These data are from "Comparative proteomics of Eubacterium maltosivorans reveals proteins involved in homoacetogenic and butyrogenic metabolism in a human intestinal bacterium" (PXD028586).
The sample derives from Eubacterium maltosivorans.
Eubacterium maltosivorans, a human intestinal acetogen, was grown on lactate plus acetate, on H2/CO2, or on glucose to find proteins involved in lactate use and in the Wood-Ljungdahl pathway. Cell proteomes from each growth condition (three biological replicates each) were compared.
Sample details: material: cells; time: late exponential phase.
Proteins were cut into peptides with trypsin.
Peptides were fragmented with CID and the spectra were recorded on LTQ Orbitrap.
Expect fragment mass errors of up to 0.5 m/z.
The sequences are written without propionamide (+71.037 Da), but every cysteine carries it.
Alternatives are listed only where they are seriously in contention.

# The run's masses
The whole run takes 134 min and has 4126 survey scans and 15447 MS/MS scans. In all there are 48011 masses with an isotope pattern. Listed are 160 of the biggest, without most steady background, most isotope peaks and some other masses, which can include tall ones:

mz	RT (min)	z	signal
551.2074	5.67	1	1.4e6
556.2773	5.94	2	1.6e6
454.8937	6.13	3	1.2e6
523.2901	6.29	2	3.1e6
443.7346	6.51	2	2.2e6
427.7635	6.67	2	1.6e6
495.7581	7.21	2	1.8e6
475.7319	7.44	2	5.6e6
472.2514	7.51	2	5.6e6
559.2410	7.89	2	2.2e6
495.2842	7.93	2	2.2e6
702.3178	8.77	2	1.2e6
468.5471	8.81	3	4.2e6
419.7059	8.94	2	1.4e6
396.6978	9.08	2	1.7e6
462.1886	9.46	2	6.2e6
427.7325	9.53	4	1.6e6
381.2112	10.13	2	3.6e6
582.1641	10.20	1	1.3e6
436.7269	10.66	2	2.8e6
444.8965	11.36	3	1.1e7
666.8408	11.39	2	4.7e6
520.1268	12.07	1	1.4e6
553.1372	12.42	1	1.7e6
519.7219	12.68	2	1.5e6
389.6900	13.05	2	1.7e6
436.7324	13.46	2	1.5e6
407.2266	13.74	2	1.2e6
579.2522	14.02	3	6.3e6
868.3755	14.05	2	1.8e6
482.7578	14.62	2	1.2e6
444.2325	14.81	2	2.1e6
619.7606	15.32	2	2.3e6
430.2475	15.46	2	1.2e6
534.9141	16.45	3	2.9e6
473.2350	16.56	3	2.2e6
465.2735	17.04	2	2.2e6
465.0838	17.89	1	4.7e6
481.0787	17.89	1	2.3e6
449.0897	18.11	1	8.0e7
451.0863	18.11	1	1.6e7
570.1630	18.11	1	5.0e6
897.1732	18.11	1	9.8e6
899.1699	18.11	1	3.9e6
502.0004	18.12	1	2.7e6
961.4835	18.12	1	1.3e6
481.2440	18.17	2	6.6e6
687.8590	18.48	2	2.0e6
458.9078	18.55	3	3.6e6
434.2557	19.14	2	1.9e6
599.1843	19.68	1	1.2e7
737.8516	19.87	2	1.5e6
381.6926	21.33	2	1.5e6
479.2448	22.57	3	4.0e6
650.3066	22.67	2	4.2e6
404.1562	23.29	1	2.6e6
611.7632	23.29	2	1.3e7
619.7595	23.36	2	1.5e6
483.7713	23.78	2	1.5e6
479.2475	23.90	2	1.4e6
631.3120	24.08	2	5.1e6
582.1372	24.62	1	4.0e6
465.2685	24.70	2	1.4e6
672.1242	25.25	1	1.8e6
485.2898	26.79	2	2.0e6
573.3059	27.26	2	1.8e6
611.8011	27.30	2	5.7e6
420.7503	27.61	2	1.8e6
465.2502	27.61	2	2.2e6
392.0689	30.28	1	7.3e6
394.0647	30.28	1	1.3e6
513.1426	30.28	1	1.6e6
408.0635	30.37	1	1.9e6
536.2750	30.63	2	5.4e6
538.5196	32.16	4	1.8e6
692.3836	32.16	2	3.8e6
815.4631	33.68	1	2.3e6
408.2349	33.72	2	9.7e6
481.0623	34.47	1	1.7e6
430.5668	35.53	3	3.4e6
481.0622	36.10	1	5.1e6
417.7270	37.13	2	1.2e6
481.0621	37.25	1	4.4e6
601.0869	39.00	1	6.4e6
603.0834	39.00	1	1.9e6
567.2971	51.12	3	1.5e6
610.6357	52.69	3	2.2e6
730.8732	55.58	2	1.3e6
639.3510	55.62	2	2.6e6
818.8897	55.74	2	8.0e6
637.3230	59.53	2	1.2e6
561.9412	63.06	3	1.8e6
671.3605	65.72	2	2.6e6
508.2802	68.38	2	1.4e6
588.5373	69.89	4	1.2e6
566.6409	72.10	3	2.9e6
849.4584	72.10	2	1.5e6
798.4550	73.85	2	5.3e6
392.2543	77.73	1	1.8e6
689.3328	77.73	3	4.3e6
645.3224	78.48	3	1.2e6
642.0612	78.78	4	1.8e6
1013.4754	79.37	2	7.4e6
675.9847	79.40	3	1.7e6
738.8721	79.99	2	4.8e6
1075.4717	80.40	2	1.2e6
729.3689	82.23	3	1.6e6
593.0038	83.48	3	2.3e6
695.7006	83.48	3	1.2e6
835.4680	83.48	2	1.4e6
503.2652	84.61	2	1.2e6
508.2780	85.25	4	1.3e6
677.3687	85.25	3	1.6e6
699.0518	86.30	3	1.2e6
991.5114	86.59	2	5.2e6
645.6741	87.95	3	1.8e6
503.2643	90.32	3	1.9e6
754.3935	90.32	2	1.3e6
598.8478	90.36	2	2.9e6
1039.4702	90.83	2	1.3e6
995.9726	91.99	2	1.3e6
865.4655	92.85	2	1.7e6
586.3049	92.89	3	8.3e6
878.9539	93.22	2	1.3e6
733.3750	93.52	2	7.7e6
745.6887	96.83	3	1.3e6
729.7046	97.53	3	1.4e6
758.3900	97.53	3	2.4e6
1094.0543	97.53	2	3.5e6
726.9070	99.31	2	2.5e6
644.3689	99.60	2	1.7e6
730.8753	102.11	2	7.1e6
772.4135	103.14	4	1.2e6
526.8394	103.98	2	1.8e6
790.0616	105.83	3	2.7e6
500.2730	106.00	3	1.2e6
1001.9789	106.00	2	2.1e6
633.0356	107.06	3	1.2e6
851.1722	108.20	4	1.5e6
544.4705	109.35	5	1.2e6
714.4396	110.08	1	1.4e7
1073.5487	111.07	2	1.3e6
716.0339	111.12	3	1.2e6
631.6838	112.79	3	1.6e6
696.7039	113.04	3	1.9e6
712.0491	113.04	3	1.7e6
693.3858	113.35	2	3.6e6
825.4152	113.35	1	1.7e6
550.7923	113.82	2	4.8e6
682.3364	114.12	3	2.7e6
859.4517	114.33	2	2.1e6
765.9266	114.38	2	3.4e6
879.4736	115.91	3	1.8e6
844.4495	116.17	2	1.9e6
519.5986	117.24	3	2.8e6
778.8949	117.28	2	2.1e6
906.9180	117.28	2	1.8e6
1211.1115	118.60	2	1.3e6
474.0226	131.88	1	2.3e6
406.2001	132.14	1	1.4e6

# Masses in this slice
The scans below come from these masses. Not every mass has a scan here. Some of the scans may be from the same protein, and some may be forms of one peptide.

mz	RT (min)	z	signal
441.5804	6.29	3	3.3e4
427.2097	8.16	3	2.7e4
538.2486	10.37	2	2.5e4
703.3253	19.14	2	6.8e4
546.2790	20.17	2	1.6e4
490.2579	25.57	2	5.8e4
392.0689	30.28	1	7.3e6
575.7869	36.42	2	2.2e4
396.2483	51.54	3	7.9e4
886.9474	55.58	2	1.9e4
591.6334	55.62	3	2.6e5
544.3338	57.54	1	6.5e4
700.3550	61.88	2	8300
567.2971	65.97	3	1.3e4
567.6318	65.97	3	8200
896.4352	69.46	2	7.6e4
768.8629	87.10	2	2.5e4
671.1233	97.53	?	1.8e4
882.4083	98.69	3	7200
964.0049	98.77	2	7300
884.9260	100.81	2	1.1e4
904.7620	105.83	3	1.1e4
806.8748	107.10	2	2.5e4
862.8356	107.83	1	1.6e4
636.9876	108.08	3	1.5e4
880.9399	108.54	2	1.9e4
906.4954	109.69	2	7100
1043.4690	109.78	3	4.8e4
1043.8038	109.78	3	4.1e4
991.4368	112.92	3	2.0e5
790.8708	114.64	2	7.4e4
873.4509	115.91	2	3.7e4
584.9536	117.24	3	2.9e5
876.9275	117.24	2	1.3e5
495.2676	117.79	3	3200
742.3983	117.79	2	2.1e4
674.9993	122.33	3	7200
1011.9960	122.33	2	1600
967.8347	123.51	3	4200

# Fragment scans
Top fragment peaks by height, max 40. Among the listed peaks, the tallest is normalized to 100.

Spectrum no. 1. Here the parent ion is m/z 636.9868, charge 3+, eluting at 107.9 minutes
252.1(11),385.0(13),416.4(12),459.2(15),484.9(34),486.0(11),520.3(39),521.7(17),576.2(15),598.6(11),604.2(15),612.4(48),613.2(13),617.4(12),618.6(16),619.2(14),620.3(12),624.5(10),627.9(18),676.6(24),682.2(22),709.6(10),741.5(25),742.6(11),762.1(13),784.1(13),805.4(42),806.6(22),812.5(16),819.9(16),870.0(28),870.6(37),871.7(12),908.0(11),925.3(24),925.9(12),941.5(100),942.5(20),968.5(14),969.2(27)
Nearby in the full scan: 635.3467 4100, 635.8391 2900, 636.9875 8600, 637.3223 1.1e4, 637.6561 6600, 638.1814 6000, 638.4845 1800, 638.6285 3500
Assignments: 416.4 [y3], 484.9 [y7^2+], 520.3 [y8^2+], 612.4 [b6], 613.2 [b6 isotope], 617.4 [b11^2+], 676.6 [y5], 682.2 [b12^2+], 741.5 [b7], 742.6 [b7 isotope], 805.4 [y6], 870.6 [b8], 871.7 [b8 isotope], 941.5 [b9], 942.5 [b9 isotope], 968.5 [y7]
Peptide call: RDLGGIEEAYEEMLKR
ID confidence: 0.99
Protein: Phosphoribosylaminoimidazole-succinocarboxamide synthase (purC, A0A4P9C979)

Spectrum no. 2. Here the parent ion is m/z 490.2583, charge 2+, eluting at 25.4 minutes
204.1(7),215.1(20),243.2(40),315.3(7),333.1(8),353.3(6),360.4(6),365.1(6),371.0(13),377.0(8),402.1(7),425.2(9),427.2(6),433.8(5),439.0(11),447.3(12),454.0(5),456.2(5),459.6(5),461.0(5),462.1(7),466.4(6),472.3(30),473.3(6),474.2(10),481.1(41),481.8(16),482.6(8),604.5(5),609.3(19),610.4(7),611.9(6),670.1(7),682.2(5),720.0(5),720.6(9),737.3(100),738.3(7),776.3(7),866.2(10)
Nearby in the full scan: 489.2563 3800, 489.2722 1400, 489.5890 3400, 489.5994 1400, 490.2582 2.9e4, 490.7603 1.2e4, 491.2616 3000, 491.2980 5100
Assignments: 204.1 [y2], 215.1 [a2], 243.2 [b2], 333.1 [y3], 371.0 [b3], 433.8 [y7^2+], 481.1 [p-H2O^2+], 609.3 [y5], 610.4 [y5 isotope], 737.3 [y6], 738.3 [y6 isotope], 776.3 [b6]
Peptide call: LEQLYEGK
ID confidence: 0.99
Protein: Phosphoribosylaminoimidazole-succinocarboxamide synthase (purC, A0A4P9C979)

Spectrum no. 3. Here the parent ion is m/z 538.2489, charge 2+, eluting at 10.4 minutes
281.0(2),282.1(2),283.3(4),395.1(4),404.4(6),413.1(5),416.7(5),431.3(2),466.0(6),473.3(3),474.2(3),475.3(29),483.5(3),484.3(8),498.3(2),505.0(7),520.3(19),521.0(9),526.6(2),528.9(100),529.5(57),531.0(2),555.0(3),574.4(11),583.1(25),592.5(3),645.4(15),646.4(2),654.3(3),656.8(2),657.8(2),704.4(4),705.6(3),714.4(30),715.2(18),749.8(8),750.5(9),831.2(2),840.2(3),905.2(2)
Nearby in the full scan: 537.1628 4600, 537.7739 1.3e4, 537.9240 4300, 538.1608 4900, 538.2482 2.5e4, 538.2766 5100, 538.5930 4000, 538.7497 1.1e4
Assignments: 404.4 [y4], 413.1 [b4-H2O], 475.3 [y5], 484.3 [b5-H2O], 528.9 [p-H2O^2+], 574.4 [y6], 583.1 [b6-H2O], 645.4 [y7], 646.4 [y7 isotope], 654.3 [b7-H2O]
Peptide call: EDGEAVADAAK
ID confidence: 0.99
Protein: YtxH domain-containing protein (CPZ25_016915, A0A4P9CBE9)

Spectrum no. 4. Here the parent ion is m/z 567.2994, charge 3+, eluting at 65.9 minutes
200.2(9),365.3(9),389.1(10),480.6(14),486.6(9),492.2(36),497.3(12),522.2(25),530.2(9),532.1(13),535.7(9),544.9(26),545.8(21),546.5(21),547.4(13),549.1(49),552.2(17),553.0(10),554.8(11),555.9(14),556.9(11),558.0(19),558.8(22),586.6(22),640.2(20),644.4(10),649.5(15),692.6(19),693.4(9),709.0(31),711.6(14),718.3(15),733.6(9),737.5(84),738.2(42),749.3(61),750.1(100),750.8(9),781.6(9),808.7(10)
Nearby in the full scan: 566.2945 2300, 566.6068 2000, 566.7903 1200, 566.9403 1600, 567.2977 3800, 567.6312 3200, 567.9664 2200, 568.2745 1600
Assignments: 492.2 [y14^3+], 554.8 [y10^2+], 640.2 [y12^2+], 709.0 [y13^2+], 737.5 [y14^2+]
Peptide call: LIGHGDIVSDFADGKR
ID confidence: 0.75
Lower-ranked matches: none of these - 0.25
Protein: Gamma-glutamyl phosphate reductase (proA, A0A4P9CDB7), if the peptide is right

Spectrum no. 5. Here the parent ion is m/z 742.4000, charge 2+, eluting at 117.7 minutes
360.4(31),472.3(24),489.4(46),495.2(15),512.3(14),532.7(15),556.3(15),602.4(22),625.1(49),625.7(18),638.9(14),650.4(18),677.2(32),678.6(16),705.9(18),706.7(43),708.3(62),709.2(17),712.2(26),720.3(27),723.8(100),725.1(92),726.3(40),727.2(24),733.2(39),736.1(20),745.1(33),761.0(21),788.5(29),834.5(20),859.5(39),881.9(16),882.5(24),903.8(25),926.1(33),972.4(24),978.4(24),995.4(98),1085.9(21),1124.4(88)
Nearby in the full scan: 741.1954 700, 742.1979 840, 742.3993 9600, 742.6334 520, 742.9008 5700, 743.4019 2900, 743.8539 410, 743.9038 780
Assignments: 360.4 [y3], 472.3 [y4-NH3], 489.4 [y4], 495.2 [b6-NH3], 512.3 [b6], 602.4 [y5], 733.2 [p-H2O^2+], 788.5 [y7], 859.5 [y8], 882.5 [b10], 972.4 [y9], 978.4 [b11-NH3], 995.4 [b11]
Peptide call: NAALAAIADALEANR
ID confidence: 0.90
Protein: Gamma-glutamyl phosphate reductase (proA, A0A4P9CDB7)

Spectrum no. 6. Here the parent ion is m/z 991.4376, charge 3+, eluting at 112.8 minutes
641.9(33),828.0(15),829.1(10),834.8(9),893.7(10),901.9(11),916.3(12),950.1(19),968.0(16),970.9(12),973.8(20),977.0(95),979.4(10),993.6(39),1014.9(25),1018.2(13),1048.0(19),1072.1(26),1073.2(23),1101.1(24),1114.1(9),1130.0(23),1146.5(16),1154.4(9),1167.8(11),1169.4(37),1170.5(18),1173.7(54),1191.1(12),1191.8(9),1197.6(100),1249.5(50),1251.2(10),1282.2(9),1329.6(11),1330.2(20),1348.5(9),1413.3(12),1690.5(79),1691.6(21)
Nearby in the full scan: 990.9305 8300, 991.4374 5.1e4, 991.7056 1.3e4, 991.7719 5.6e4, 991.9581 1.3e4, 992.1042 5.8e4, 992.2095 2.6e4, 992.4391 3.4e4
Assignments: 641.9 [b10^2+], 1169.4 [b9], 1170.5 [b9 isotope], 1348.5 [b23^2+], 1413.3 [b24^2+], 1690.5 [y15], 1691.6 [y15 isotope]
Peptide call: IKDEYIDEYIPSPLSEDDDITDEEE
ID confidence: 0.60
Lower-ranked matches: none of these - 0.40
Protein: V-type ATP synthase beta chain (atpB, A0A4P9C4Y7), if the peptide is right

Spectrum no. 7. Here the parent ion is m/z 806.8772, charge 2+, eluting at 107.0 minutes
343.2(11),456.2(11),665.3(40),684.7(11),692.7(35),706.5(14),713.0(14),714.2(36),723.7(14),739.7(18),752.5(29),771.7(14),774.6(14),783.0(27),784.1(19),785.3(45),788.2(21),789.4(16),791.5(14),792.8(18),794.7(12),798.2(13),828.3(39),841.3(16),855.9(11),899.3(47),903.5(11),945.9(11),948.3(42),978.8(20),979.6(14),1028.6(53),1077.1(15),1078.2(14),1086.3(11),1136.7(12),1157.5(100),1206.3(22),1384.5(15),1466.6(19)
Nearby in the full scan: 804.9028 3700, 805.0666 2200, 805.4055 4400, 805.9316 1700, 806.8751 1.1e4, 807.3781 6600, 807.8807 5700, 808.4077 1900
Assignments: 343.2 [b4], 456.2 [b5], 665.3 [y5], 692.7 [y12^2+], 714.2 [b7], 785.3 [b8], 828.3 [y6], 899.3 [y7], 948.3 [b9], 1028.6 [y8], 1157.5 [y9], 1206.3 [b11], 1384.5 [y12], 1466.6 [b13]
Peptide call: DLGGIEEAYEEM[Oxidation]LK
ID confidence: 0.99
Protein: Phosphoribosylaminoimidazole-succinocarboxamide synthase (purC, A0A4P9C979)

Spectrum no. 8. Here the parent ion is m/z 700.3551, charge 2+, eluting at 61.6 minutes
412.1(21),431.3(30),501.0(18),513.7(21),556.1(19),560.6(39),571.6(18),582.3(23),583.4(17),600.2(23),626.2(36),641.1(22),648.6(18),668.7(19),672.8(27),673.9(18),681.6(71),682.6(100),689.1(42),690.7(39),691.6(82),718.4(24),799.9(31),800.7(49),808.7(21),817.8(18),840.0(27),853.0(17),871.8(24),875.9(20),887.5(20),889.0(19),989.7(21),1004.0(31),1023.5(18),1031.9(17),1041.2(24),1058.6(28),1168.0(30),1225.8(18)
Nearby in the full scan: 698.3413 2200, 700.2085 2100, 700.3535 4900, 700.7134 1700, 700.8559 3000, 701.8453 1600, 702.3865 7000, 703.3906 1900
Assignments: 582.3 [b6-H2O], 691.6 [p-H2O^2+], 800.7 [y7], 887.5 [y8], 1058.6 [y10], 1225.8 [b12]
Peptide call: LDINGSPM[Oxidation]NPVAR
ID confidence: 0.90
Protein: V-type ATP synthase beta chain (atpB, A0A4P9C4Y7)

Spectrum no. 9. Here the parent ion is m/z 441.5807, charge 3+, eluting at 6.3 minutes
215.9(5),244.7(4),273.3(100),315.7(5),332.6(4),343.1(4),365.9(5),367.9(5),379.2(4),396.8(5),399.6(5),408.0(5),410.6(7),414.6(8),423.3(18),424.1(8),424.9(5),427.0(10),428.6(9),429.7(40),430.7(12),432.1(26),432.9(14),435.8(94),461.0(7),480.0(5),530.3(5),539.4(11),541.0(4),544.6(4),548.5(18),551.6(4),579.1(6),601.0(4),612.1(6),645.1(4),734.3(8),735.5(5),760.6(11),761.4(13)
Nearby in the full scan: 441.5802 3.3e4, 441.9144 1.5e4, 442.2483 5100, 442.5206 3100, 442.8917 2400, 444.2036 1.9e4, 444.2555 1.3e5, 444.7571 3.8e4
Assignments: 273.3 [y4^2+], 423.3 [y7^2+], 435.8 [p-H2O^3+], 480.0 [y8^2+], 539.4 [y9-H2O^2+], 548.5 [y9^2+], 761.4 [b7-NH3]
Peptide call: QVHLKGDDRVR
ID confidence: 0.98
Protein: Gamma-glutamyl phosphate reductase (proA, A0A4P9CDB7)

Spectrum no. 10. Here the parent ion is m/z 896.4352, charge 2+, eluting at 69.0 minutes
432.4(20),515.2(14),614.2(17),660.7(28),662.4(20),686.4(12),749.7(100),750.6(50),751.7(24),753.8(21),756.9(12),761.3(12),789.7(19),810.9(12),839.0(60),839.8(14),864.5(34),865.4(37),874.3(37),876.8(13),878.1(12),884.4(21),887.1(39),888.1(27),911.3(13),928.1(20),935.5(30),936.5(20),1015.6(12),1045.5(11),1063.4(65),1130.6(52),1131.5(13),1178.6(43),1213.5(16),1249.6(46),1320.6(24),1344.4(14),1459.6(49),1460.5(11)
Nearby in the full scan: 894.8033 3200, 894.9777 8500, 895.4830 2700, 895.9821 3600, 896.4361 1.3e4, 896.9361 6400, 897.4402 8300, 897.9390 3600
Assignments: 515.2 [a6], 614.2 [b7], 662.4 [y6], 753.8 [y15^2+], 789.7 [y16^2+], 839.0 [y17^2+], 864.5 [y8], 887.1 [p-H2O^2+], 911.3 [b10-NH3], 935.5 [y9], 936.5 [y9 isotope], 1015.6 [b11], 1045.5 [y10-H2O], 1063.4 [y10], 1130.6 [b12], 1131.5 [b12 isotope], 1178.6 [y11], 1213.5 [b13-H2O], 1249.6 [y12], 1320.6 [y13], 1344.4 [b14], 1459.6 [b15], 1460.5 [b15 isotope]
Peptide call: DVAADAADKASDTIDSVK
ID confidence: 0.99
Protein: YtxH domain-containing protein (CPZ25_016915, A0A4P9CBE9)

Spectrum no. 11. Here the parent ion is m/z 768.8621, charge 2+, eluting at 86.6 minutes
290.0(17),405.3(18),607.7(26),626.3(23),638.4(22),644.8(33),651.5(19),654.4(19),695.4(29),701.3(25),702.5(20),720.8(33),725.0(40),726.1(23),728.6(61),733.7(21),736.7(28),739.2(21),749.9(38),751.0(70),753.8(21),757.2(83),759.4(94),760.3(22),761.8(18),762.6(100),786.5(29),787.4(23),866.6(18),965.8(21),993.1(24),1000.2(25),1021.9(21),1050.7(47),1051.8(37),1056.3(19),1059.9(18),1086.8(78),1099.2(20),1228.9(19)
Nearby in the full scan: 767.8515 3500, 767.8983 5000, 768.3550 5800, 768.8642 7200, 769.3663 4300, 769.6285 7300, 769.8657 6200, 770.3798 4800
Assignments: 290.0 [y2], 405.3 [y3], 759.4 [p-H2O^2+], 762.6 [y6]
Peptide call: ETGSGTEIPLFDDR
ID confidence: 0.30
Lower-ranked matches: none of these - 0.70
Protein: Hydrolase (CPZ25_008270, A0A4P9C7H4), if the peptide is right

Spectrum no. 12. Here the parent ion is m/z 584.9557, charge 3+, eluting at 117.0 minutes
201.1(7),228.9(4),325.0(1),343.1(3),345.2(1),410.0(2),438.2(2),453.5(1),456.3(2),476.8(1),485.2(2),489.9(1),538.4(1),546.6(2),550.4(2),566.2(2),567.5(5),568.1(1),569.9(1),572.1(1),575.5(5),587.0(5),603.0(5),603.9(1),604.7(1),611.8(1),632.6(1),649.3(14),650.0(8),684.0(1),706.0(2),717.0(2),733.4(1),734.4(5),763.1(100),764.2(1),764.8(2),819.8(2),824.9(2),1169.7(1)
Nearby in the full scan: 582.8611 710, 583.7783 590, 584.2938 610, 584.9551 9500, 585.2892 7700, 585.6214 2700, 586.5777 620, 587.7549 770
Relative to scan 7, this peptide measures about 140.11 Da heavier. The peaks in common include that scan's b4 and b5. Moved by the same mass, divided by the ion's charge: that scan's y12^2+ to 763.1 (y13^2+ here).
Assignments: 201.1 [a2], 228.9 [b2], 343.1 [b4], 456.3 [b5], 649.3 [y10^2+], 706.0 [y11^2+], 734.4 [y12^2+], 763.1 [y13^2+]
Peptide call: DLGGIEEAYEEMLKR
ID confidence: 0.90
Protein: Phosphoribosylaminoimidazole-succinocarboxamide synthase (purC, A0A4P9C979)

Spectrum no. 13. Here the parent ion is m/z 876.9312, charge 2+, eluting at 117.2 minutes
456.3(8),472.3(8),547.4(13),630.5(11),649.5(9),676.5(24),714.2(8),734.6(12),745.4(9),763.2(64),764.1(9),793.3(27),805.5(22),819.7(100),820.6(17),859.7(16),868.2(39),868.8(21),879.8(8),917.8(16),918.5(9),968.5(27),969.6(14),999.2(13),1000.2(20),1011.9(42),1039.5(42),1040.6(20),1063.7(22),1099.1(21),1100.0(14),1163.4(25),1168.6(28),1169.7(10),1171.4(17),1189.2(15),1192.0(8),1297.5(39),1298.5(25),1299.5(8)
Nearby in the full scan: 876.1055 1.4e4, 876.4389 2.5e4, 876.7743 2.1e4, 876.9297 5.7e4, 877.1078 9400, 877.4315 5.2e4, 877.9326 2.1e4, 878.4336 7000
The same neutral mass as scan 12, in a different charge state and at about the same time. Recurring here: scan 12's b5, y10^2+, y12^2+ and y13^2+.
Assignments: 456.3 [b5], 547.4 [y4], 649.5 [y10^2+], 676.5 [y5], 714.2 [b7], 734.6 [y12^2+], 763.2 [y13^2+], 805.5 [y6], 819.7 [y14^2+], 868.2 [p-H2O^2+], 968.5 [y7], 969.6 [y7 isotope], 1039.5 [y8], 1040.6 [y8 isotope], 1168.6 [y9], 1169.7 [y9 isotope], 1297.5 [y10], 1298.5 [y10 isotope]
Peptide call: DLGGIEEAYEEMLKR
ID confidence: 0.99
Protein: Phosphoribosylaminoimidazole-succinocarboxamide synthase (purC, A0A4P9C979)

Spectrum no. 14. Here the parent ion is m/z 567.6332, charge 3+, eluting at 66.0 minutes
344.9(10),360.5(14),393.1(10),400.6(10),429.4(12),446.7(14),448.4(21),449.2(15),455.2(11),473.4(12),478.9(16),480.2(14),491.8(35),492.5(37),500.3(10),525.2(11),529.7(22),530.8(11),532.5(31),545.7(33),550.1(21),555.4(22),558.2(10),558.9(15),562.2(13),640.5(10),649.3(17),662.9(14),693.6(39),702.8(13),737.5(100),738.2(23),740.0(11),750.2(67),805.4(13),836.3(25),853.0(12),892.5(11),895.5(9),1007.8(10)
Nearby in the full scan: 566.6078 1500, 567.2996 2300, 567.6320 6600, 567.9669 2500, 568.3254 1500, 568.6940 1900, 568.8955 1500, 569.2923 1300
Assignments: 360.5 [y3], 448.4 [y8^2+], 640.5 [y12^2+], 693.6 [y6], 737.5 [y14^2+], 892.5 [b9], 895.5 [y8], 1007.8 [b10]
Peptide call: LIGHGDIVSDFADGKR picked at isotope +1
ID confidence: 0.65
Lower-ranked matches: none of these - 0.35
Protein: Gamma-glutamyl phosphate reductase (proA, A0A4P9CDB7), if the peptide is right

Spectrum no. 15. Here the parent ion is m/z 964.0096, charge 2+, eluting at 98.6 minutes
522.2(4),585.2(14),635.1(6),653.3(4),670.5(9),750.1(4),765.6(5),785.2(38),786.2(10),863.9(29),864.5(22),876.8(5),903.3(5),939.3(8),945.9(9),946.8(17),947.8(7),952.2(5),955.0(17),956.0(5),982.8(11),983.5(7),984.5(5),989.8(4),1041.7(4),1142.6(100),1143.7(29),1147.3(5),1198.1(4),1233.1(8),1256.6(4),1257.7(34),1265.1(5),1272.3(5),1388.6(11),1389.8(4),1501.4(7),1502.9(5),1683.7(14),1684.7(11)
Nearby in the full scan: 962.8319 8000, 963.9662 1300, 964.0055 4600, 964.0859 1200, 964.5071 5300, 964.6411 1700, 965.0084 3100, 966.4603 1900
Assignments: 522.2 [b5-NH3], 785.2 [b7], 786.2 [b7 isotope], 863.9 [y17^2+], 939.3 [b9], 955.0 [p-H2O^2+], 1142.6 [y12], 1143.7 [y12 isotope], 1256.6 [b12], 1257.7 [y13], 1388.6 [y14], 1683.7 [b17], 1684.7 [b17 isotope]
Peptide call: ISPQLMDPGPGYGGSILPK
ID confidence: 0.90
Protein: UDP-glucose 6-dehydrogenase (CPZ25_010915, A0A4V1GM26)

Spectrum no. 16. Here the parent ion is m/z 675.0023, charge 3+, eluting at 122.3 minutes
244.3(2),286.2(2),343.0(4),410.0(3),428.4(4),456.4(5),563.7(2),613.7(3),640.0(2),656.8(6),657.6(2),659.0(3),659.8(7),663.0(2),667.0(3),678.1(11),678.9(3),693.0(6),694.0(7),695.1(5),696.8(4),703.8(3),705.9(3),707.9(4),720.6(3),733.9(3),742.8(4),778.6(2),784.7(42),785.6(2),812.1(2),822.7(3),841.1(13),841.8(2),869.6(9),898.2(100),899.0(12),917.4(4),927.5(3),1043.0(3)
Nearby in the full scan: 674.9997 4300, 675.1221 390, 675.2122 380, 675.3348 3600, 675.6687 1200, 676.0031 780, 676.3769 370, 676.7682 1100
Compared with scan 13, this peptide measures about 270.14 Da heavier. Recurring here: scan 13's b5. Moved by the same mass, divided by the ion's charge: that scan's y10^2+ to 784.7 (y13^2+ here), y12^2+ to 869.6 (y15^2+ here), y13^2+ to 898.2 (y16^2+ here).
Assignments: 286.2 [b3], 456.4 [b5], 784.7 [y13^2+], 841.1 [y14^2+], 869.6 [y15^2+], 898.2 [y16^2+], 917.4 [b16^2+]
Peptide call: DLGGIEEAYEEMLKRVNG
ID confidence: 0.90
Protein: Phosphoribosylaminoimidazole-succinocarboxamide synthase (purC, A0A4P9C979)

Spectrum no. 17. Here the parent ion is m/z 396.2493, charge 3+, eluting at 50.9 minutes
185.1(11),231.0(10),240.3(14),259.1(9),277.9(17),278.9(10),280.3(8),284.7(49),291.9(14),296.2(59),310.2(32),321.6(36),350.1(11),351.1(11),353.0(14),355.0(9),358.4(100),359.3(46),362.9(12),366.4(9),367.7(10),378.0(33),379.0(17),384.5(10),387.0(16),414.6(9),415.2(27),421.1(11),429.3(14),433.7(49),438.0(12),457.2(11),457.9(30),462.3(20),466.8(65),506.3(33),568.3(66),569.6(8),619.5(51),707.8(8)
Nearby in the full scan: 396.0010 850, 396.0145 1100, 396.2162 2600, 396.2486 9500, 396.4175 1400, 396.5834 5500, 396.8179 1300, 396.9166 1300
Assignments: 185.1 [b2], 284.7 [y5^2+], 310.2 [b6^2+], 358.4 [y3], 415.2 [b8^2+], 433.7 [y8^2+], 506.3 [b5], 568.3 [y5], 619.5 [b6]
Peptide call: IAHAILPIPNK
ID confidence: 0.99
Protein: Aquaporin family protein (CPZ25_002935, A0A4P9CCX4)

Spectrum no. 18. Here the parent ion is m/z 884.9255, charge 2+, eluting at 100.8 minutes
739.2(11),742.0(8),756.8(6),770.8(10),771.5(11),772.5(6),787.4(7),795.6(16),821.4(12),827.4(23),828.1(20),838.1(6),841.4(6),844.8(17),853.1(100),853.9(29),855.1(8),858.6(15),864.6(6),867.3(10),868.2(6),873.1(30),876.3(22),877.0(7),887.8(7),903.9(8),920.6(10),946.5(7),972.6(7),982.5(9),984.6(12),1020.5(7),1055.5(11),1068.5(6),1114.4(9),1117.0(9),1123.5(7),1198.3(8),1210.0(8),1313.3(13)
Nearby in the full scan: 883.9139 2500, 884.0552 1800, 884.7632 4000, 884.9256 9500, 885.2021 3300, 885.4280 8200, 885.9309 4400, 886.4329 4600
Compared with scan 13, the neutral mass is about 15.99 Da heavier. Shifted by that mass, divided by the ion's charge: that scan's y6 to 821.4, y7 to 984.6, y8 to 1055.5, y13^2+ to 770.8, y14^2+ to 827.4.
Assignments: 770.8 [y13^2+], 821.4 [y6], 827.4 [y14^2+], 876.3 [p-H2O^2+], 984.6 [y7], 1055.5 [y8]
Peptide call: DLGGIEEAYEEM[Oxidation]LKR
ID confidence: 0.99
Protein: Phosphoribosylaminoimidazole-succinocarboxamide synthase (purC, A0A4P9C979)

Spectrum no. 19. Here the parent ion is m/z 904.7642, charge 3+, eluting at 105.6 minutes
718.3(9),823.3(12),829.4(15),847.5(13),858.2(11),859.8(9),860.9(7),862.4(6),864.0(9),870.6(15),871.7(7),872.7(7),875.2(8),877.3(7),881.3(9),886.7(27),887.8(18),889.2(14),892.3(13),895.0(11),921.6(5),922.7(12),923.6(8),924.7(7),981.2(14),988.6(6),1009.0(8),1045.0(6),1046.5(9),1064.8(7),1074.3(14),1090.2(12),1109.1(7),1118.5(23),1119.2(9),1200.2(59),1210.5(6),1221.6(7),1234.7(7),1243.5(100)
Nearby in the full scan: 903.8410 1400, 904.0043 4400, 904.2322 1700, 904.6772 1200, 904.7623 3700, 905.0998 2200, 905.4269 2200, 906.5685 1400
Assignments: 718.3 [b7-H2O], 864.0 [b15^2+], 881.3 [b8-H2O], 921.6 [b16^2+], 1046.5 [y18^2+], 1090.2 [y19^2+], 1118.5 [y20^2+], 1200.2 [y21^2+], 1234.7 [y22-H2O^2+], 1243.5 [y22^2+]
Peptide call: ILSYGSDYDTTYIFSDDIPEKGGR
ID confidence: 0.90
Protein: Hydrolase (CPZ25_008270, A0A4P9C7H4)

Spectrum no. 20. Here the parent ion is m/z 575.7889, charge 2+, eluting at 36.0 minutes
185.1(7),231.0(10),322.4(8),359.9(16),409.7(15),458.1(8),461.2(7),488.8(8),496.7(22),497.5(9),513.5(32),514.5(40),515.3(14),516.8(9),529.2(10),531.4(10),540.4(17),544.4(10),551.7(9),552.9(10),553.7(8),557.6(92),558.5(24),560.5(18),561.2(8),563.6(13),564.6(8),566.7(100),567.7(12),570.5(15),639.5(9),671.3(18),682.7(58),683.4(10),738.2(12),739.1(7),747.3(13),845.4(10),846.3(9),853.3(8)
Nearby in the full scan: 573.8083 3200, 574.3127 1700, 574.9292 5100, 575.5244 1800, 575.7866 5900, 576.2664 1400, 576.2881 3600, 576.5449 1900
Assignments: 513.5 [y4], 566.7 [p-H2O^2+], 570.5 [y5], 671.3 [y6], 845.4 [y7 or b8-H2O]
Peptide call: GTFCTGPQIR
ID confidence: 0.90
Protein: Aquaporin family protein (CPZ25_002935, A0A4P9CCX4)

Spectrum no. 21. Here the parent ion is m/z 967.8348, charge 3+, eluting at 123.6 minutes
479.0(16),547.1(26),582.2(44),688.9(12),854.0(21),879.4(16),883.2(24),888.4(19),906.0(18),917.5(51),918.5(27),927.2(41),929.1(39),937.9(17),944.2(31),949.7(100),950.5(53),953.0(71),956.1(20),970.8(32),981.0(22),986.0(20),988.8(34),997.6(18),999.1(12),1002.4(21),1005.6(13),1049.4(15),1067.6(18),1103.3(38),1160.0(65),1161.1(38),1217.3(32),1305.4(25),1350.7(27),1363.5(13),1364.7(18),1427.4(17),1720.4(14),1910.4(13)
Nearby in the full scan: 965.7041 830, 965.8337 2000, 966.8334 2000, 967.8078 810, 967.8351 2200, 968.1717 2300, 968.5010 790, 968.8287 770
Assignments: 582.2 [y4], 906.0 [y26^3+], 917.5 [b19^2+], 944.2 [b20-H2O^2+], 953.0 [b20^2+], 988.8 [b21^2+], 1049.4 [y9-H2O], 1067.6 [y9], 1103.3 [y20^2+], 1160.0 [b24^2+], 1217.3 [b25^2+], 1363.5 [b27^2+], 1364.7 [y12]
Peptide call: NAALAAIADALEANRAALIAANQTDYER picked at isotope +1
ID confidence: 0.35
Lower-ranked matches: none of these - 0.65
Protein: Gamma-glutamyl phosphate reductase (proA, A0A4P9CDB7), if the peptide is right

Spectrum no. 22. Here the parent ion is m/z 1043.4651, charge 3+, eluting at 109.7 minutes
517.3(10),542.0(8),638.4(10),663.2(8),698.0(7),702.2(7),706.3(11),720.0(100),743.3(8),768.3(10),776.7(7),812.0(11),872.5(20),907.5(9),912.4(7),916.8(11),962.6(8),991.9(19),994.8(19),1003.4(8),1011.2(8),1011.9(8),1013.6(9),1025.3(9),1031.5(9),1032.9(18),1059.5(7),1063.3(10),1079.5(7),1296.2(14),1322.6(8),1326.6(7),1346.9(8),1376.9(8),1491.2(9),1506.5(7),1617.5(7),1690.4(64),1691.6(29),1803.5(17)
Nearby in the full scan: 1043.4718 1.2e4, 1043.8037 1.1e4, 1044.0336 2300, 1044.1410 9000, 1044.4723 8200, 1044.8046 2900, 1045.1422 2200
Assignments: 517.3 [b8^2+], 663.2 [b10^2+], 720.0 [b11^2+], 768.3 [b12^2+], 812.0 [b13^2+], 916.8 [b15^2+], 1025.3 [b17^2+], 1296.2 [y11], 1491.2 [b25^2+], 1506.5 [y13], 1690.4 [y15], 1803.5 [y16]
Peptide call: RIKDEYIDEYIPSPLSEDDDITDEEE
ID confidence: 0.90
Protein: V-type ATP synthase beta chain (atpB, A0A4P9C4Y7)

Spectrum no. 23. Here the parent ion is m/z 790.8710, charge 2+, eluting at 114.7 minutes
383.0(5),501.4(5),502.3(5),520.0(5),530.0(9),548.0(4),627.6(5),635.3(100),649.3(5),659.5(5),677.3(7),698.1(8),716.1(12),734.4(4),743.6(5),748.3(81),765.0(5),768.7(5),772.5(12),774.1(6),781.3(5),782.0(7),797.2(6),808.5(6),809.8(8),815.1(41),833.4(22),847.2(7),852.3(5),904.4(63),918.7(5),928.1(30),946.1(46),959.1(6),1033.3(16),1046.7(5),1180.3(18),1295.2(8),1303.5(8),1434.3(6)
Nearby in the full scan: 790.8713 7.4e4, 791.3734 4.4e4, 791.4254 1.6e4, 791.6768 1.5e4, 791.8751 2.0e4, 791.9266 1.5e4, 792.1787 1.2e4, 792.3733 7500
Assignments: 383.0 [b4-H2O], 530.0 [b5-H2O], 548.0 [b5], 635.3 [y5], 649.3 [a6], 677.3 [b6], 698.1 [y12^2+], 716.1 [b7-H2O], 748.3 [y6], 815.1 [b8-H2O], 833.4 [b8], 847.2 [y7], 904.4 [y8], 946.1 [b9], 1033.3 [y9], 1180.3 [y10], 1303.5 [b12]
Peptide call: EGVDFEGVLPEMMK
ID confidence: 0.99
Protein: pyridoxal kinase (CPZ25_004070, A0A4P9C5A3)

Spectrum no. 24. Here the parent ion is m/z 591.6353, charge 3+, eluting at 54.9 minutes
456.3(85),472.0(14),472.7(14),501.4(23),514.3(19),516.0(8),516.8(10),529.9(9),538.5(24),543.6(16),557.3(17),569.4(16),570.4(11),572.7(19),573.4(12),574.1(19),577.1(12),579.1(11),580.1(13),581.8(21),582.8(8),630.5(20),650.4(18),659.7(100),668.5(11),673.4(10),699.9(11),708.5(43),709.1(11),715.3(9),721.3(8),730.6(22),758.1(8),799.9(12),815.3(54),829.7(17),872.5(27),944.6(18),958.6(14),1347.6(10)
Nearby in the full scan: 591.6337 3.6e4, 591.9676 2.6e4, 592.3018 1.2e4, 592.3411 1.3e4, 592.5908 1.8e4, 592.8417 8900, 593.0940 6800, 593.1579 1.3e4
Assignments: 456.3 [y4], 472.7 [b10^2+ or y13^3+], 501.4 [b11^2+], 514.3 [b6], 529.9 [b12^2+], 569.4 [y5-H2O], 581.8 [y11^2+], 630.5 [y12^2+], 650.4 [b8-H2O or b14-H2O^2+], 659.7 [b14^2+], 668.5 [b8], 708.5 [y13^2+], 715.3 [y6], 758.1 [y14^2+], 799.9 [b17^2+], 815.3 [y16^2+ or b9], 829.7 [y8], 944.6 [b10], 958.6 [y9]
Peptide call: SGGGVRPGFEGGQMPLAR
ID confidence: 0.99
Protein: Large ribosomal subunit protein uL15 (rplO, A0A4P9C8A2)

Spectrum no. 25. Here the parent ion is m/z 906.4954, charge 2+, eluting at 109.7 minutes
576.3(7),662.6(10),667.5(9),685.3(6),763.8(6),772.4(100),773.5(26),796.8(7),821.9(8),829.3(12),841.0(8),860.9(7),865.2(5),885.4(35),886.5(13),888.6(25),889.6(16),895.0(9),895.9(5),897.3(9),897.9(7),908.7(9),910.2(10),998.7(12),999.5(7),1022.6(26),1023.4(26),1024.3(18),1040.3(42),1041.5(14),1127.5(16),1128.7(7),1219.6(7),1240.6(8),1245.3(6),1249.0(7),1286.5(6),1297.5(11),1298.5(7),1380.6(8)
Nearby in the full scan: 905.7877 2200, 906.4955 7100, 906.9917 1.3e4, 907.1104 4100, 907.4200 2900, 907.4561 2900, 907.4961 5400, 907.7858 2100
Assignments: 576.3 [y5], 685.3 [b7], 772.4 [y7], 773.5 [y7 isotope], 885.4 [y8], 886.5 [y8 isotope], 897.3 [p-H2O^2+], 1022.6 [b10-H2O], 1023.4 [b10-NH3], 1024.3 [b10-NH3 isotope], 1040.3 [b10], 1041.5 [b10 isotope], 1127.5 [y10], 1219.6 [b12-NH3], 1240.6 [y11], 1297.5 [y12], 1298.5 [y12 isotope], 1380.6 [y13-H2O]
Peptide call: GLENTGLELLPVDNISK
ID confidence: 0.99
Protein: DNA repair protein RadA (radA, A0A4P9CCB4)

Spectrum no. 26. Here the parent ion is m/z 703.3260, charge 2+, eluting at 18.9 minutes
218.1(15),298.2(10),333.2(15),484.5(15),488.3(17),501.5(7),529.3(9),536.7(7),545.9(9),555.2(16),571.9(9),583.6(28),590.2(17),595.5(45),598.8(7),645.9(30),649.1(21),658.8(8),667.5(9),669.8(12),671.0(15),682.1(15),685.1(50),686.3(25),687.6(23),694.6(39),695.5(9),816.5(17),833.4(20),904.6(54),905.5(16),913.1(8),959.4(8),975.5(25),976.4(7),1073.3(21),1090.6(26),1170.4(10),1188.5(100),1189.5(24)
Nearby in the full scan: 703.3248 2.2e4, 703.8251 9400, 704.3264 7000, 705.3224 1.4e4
Assignments: 218.1 [y2], 298.2 [b3-H2O], 333.2 [y3], 488.3 [y10^2+], 501.5 [y5-H2O], 536.7 [y11-H2O^2+], 545.9 [y11^2+], 555.2 [b6-H2O], 590.2 [y6], 595.5 [y12^2+], 645.9 [y13^2+], 694.6 [p-H2O^2+], 816.5 [b8], 833.4 [y8], 904.6 [y9], 905.5 [y9 isotope], 975.5 [y10], 976.4 [y10 isotope], 1073.3 [b11], 1090.6 [y11], 1170.4 [b12-H2O], 1188.5 [b12]
Peptide call: DTVDAAKDAADDAK
ID confidence: 0.99
Protein: YtxH domain-containing protein (CPZ25_016915, A0A4P9CBE9)

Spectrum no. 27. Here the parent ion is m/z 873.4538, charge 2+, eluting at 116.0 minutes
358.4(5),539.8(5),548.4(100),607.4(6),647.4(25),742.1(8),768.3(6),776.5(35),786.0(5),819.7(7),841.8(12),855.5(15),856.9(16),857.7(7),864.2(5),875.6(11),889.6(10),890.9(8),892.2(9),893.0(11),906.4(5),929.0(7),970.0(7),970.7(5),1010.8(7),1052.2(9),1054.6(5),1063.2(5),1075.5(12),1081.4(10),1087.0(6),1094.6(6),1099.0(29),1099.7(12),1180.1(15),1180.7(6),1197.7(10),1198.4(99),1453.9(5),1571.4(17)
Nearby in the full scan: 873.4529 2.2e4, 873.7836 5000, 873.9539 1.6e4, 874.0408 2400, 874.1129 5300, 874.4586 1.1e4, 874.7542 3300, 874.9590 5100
Assignments: 548.4 [y4], 647.4 [y5], 768.3 [b7-H2O], 776.5 [y6], 889.6 [y7], 970.7 [b9], 1075.5 [y9], 1081.4 [b10-H2O], 1099.7 [b10], 1180.7 [b11-H2O], 1198.4 [b11]
Peptide call: EALDELDALEVPYIR
ID confidence: 0.99
Protein: Precorrin-8X methylmutase (cbiC, A0A4P9CB86)

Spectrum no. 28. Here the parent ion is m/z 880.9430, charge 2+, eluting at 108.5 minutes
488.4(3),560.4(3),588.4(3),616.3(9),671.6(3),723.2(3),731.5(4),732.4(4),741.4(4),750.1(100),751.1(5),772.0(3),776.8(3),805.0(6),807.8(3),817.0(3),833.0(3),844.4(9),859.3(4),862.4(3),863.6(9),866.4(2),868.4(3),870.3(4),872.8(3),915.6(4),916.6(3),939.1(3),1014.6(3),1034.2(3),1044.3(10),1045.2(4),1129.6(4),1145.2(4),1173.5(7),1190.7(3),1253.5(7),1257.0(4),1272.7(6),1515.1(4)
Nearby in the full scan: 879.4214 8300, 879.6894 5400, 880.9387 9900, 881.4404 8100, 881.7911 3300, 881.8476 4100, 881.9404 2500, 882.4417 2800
Assignments: 616.3 [y5], 817.0 [y15^2+], 844.4 [y7], 1173.5 [y10-H2O]
Peptide call: QIVDGGTMDEVIDQLK
ID confidence: 0.25
Lower-ranked matches: none of these - 0.75

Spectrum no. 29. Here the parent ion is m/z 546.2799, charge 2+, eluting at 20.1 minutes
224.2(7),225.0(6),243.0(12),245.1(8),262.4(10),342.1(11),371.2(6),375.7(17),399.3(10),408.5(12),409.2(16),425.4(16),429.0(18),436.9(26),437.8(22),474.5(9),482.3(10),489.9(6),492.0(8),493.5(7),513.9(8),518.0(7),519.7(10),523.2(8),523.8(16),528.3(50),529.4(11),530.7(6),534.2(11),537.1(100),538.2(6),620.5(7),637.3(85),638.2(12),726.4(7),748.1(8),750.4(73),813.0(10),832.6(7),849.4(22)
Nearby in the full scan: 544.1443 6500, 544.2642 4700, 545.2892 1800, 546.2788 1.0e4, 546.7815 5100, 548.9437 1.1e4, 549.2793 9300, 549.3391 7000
Assignments: 243.0 [b2], 245.1 [y2-NH3], 262.4 [y4^2+ or y2], 342.1 [b3], 375.7 [y6^2+], 409.2 [y3], 425.4 [y7^2+], 523.2 [y4], 537.1 [p-H2O^2+], 637.3 [y5], 638.2 [y5 isotope], 750.4 [y6], 849.4 [y7]
Peptide call: ELVINNM[Oxidation]SR
ID confidence: 0.99
Protein: Transcriptional regulator (CPZ25_004535, A0A2A5TGD6)

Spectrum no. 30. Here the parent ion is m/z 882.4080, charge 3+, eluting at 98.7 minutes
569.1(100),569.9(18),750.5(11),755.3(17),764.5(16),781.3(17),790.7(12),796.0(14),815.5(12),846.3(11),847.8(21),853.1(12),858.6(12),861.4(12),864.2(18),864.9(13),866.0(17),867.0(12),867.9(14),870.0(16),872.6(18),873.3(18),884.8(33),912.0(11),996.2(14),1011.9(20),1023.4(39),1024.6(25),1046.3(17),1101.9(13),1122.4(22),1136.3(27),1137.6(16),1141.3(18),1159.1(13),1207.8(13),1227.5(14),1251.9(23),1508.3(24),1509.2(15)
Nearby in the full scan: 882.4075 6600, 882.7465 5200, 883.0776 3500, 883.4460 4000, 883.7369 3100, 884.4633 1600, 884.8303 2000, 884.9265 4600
Assignments: none made
Peptide call: not identified

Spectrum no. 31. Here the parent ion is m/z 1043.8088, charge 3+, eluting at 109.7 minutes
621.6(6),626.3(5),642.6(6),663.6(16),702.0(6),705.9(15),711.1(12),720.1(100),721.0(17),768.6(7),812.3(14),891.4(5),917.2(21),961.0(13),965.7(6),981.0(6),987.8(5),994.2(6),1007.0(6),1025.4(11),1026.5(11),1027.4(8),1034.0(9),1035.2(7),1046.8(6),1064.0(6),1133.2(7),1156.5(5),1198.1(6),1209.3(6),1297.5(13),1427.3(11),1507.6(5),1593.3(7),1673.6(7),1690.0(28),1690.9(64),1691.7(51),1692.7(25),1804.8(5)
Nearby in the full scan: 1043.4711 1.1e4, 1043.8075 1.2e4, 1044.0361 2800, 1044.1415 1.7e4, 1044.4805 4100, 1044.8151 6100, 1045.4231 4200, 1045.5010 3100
Assignments: 642.6 [b5], 663.6 [b10^2+], 711.1 [b11-H2O^2+], 720.1 [b11^2+], 768.6 [b12^2+], 812.3 [b13^2+], 917.2 [b15^2+], 961.0 [b16^2+], 1025.4 [b17^2+], 1209.3 [y10], 1690.9 [y15]
Peptide call: RIKDEYIDEYIPSPLSEDDDITDEEE picked at isotope +1
ID confidence: 0.90
Protein: V-type ATP synthase beta chain (atpB, A0A4P9C4Y7)

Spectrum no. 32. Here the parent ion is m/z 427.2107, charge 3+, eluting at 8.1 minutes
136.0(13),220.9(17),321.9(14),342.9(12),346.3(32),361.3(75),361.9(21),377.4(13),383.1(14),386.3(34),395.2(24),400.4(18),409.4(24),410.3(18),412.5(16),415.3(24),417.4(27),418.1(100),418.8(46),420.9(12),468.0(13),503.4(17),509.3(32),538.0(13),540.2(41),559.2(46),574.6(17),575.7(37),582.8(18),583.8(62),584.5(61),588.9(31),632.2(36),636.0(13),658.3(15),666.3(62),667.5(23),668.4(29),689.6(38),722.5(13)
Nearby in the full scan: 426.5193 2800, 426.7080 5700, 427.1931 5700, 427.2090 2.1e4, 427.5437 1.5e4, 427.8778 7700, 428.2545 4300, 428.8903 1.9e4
Assignments: 136.0 [Y immonium], 346.3 [y3], 361.3 [y6^2+], 377.4 [b7-H2O^2+], 386.3 [b7^2+], 418.8 [y7^2+], 468.0 [b8^2+], 503.4 [b9^2+], 509.3 [y4], 540.2 [y9^2+], 559.2 [b5], 583.8 [y10^2+]
Peptide call: LSKDDPDYAQK
ID confidence: 0.99
Protein: Glutathione peroxidase (CPZ25_017440, A0A4P9CBL7)

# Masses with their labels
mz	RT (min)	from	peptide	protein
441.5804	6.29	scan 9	QVHLKGDDRVR	proA
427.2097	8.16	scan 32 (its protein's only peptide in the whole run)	LSKDDPDYAQK	Glutathione peroxidase (A0A4P9CBL7) (rests on one peptide)
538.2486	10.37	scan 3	EDGEAVADAAK	YtxH domain-containing protein (A0A4P9CBE9)
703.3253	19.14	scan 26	DTVDAAKDAADDAK	YtxH domain-containing protein (A0A4P9CBE9)
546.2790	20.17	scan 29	ELVINNM[Oxidation]SR	Transcriptional regulator (A0A2A5TGD6)
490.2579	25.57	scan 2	LEQLYEGK	purC
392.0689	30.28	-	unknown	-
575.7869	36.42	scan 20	GTFCTGPQIR	Aquaporin family protein (A0A4P9CCX4)
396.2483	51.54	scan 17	IAHAILPIPNK	Aquaporin family protein (A0A4P9CCX4)
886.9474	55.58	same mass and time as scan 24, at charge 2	SGGGVRPGFEGGQMPLAR	rplO
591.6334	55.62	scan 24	SGGGVRPGFEGGQMPLAR	rplO
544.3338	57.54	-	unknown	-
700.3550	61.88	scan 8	LDINGSPM[Oxidation]NPVAR	atpB
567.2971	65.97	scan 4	LIGHGDIVSDFADGKR (uncertain)	proA, if the peptide is right
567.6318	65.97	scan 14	LIGHGDIVSDFADGKR picked at isotope +1 (uncertain)	proA, if the peptide is right
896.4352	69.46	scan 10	DVAADAADKASDTIDSVK	YtxH domain-containing protein (A0A4P9CBE9)
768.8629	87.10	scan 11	ETGSGTEIPLFDDR (only a guess)	Hydrolase (A0A4P9C7H4), if the peptide is right
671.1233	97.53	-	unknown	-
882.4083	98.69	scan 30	unknown	-
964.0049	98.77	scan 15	ISPQLMDPGPGYGGSILPK	UDP-glucose 6-dehydrogenase (A0A4V1GM26)
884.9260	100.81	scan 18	DLGGIEEAYEEM[Oxidation]LKR	purC
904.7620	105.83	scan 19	ILSYGSDYDTTYIFSDDIPEKGGR	Hydrolase (A0A4P9C7H4)
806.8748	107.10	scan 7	DLGGIEEAYEEM[Oxidation]LK	purC
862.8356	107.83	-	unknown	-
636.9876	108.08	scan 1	RDLGGIEEAYEEMLKR	purC
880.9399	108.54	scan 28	QIVDGGTMDEVIDQLK (only a guess)	-
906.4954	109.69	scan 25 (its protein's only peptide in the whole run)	GLENTGLELLPVDNISK	radA (rests on one peptide)
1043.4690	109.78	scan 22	RIKDEYIDEYIPSPLSEDDDITDEEE	atpB
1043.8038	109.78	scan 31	RIKDEYIDEYIPSPLSEDDDITDEEE picked at isotope +1	atpB
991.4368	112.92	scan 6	IKDEYIDEYIPSPLSEDDDITDEEE (uncertain)	atpB, if the peptide is right
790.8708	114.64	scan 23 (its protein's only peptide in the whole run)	EGVDFEGVLPEMMK	pyridoxal kinase (A0A4P9C5A3) (rests on one peptide)
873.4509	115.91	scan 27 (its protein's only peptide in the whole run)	EALDELDALEVPYIR	cbiC (rests on one peptide)
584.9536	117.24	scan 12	DLGGIEEAYEEMLKR	purC
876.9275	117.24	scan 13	DLGGIEEAYEEMLKR	purC
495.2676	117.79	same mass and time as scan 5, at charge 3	NAALAAIADALEANR	proA
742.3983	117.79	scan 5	NAALAAIADALEANR	proA
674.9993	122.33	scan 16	DLGGIEEAYEEMLKRVNG	purC
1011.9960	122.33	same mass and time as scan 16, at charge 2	DLGGIEEAYEEMLKRVNG	purC
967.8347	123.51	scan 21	NAALAAIADALEANRAALIAANQTDYER picked at isotope +1 (only a guess)	proA, if the peptide is right

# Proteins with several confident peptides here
- Scans 1, 2, 7, 12, 13, 16 and 18: 5 peptides of Phosphoribosylaminoimidazole-succinocarboxamide synthase (purC, A0A4P9C979). These scans cover residues 4-11 and 217-235 of its 235 residues.
- Scans 3, 10 and 26: 3 peptides of YtxH domain-containing protein (CPZ25_016915, A0A4P9CBE9). These scans cover residues 110-152 of its 161 residues.
- Scans 5 and 9: 2 peptides of Gamma-glutamyl phosphate reductase (proA, A0A4P9CDB7). These scans cover residues 24-38 and 278-288 of its 429 residues. Scans 4, 14 and 21 may belong here too.
- Scans 8, 22 and 31: 2 peptides of V-type ATP synthase beta chain (atpB, A0A4P9C4Y7). These scans cover residues 109-121 and 444-469 of its 469 residues. Scan 6 may belong here too.
- Scans 17 and 20: 2 peptides of Aquaporin family protein (CPZ25_002935, A0A4P9CCX4). These scans cover residues 119-128 and 198-208 of its 240 residues.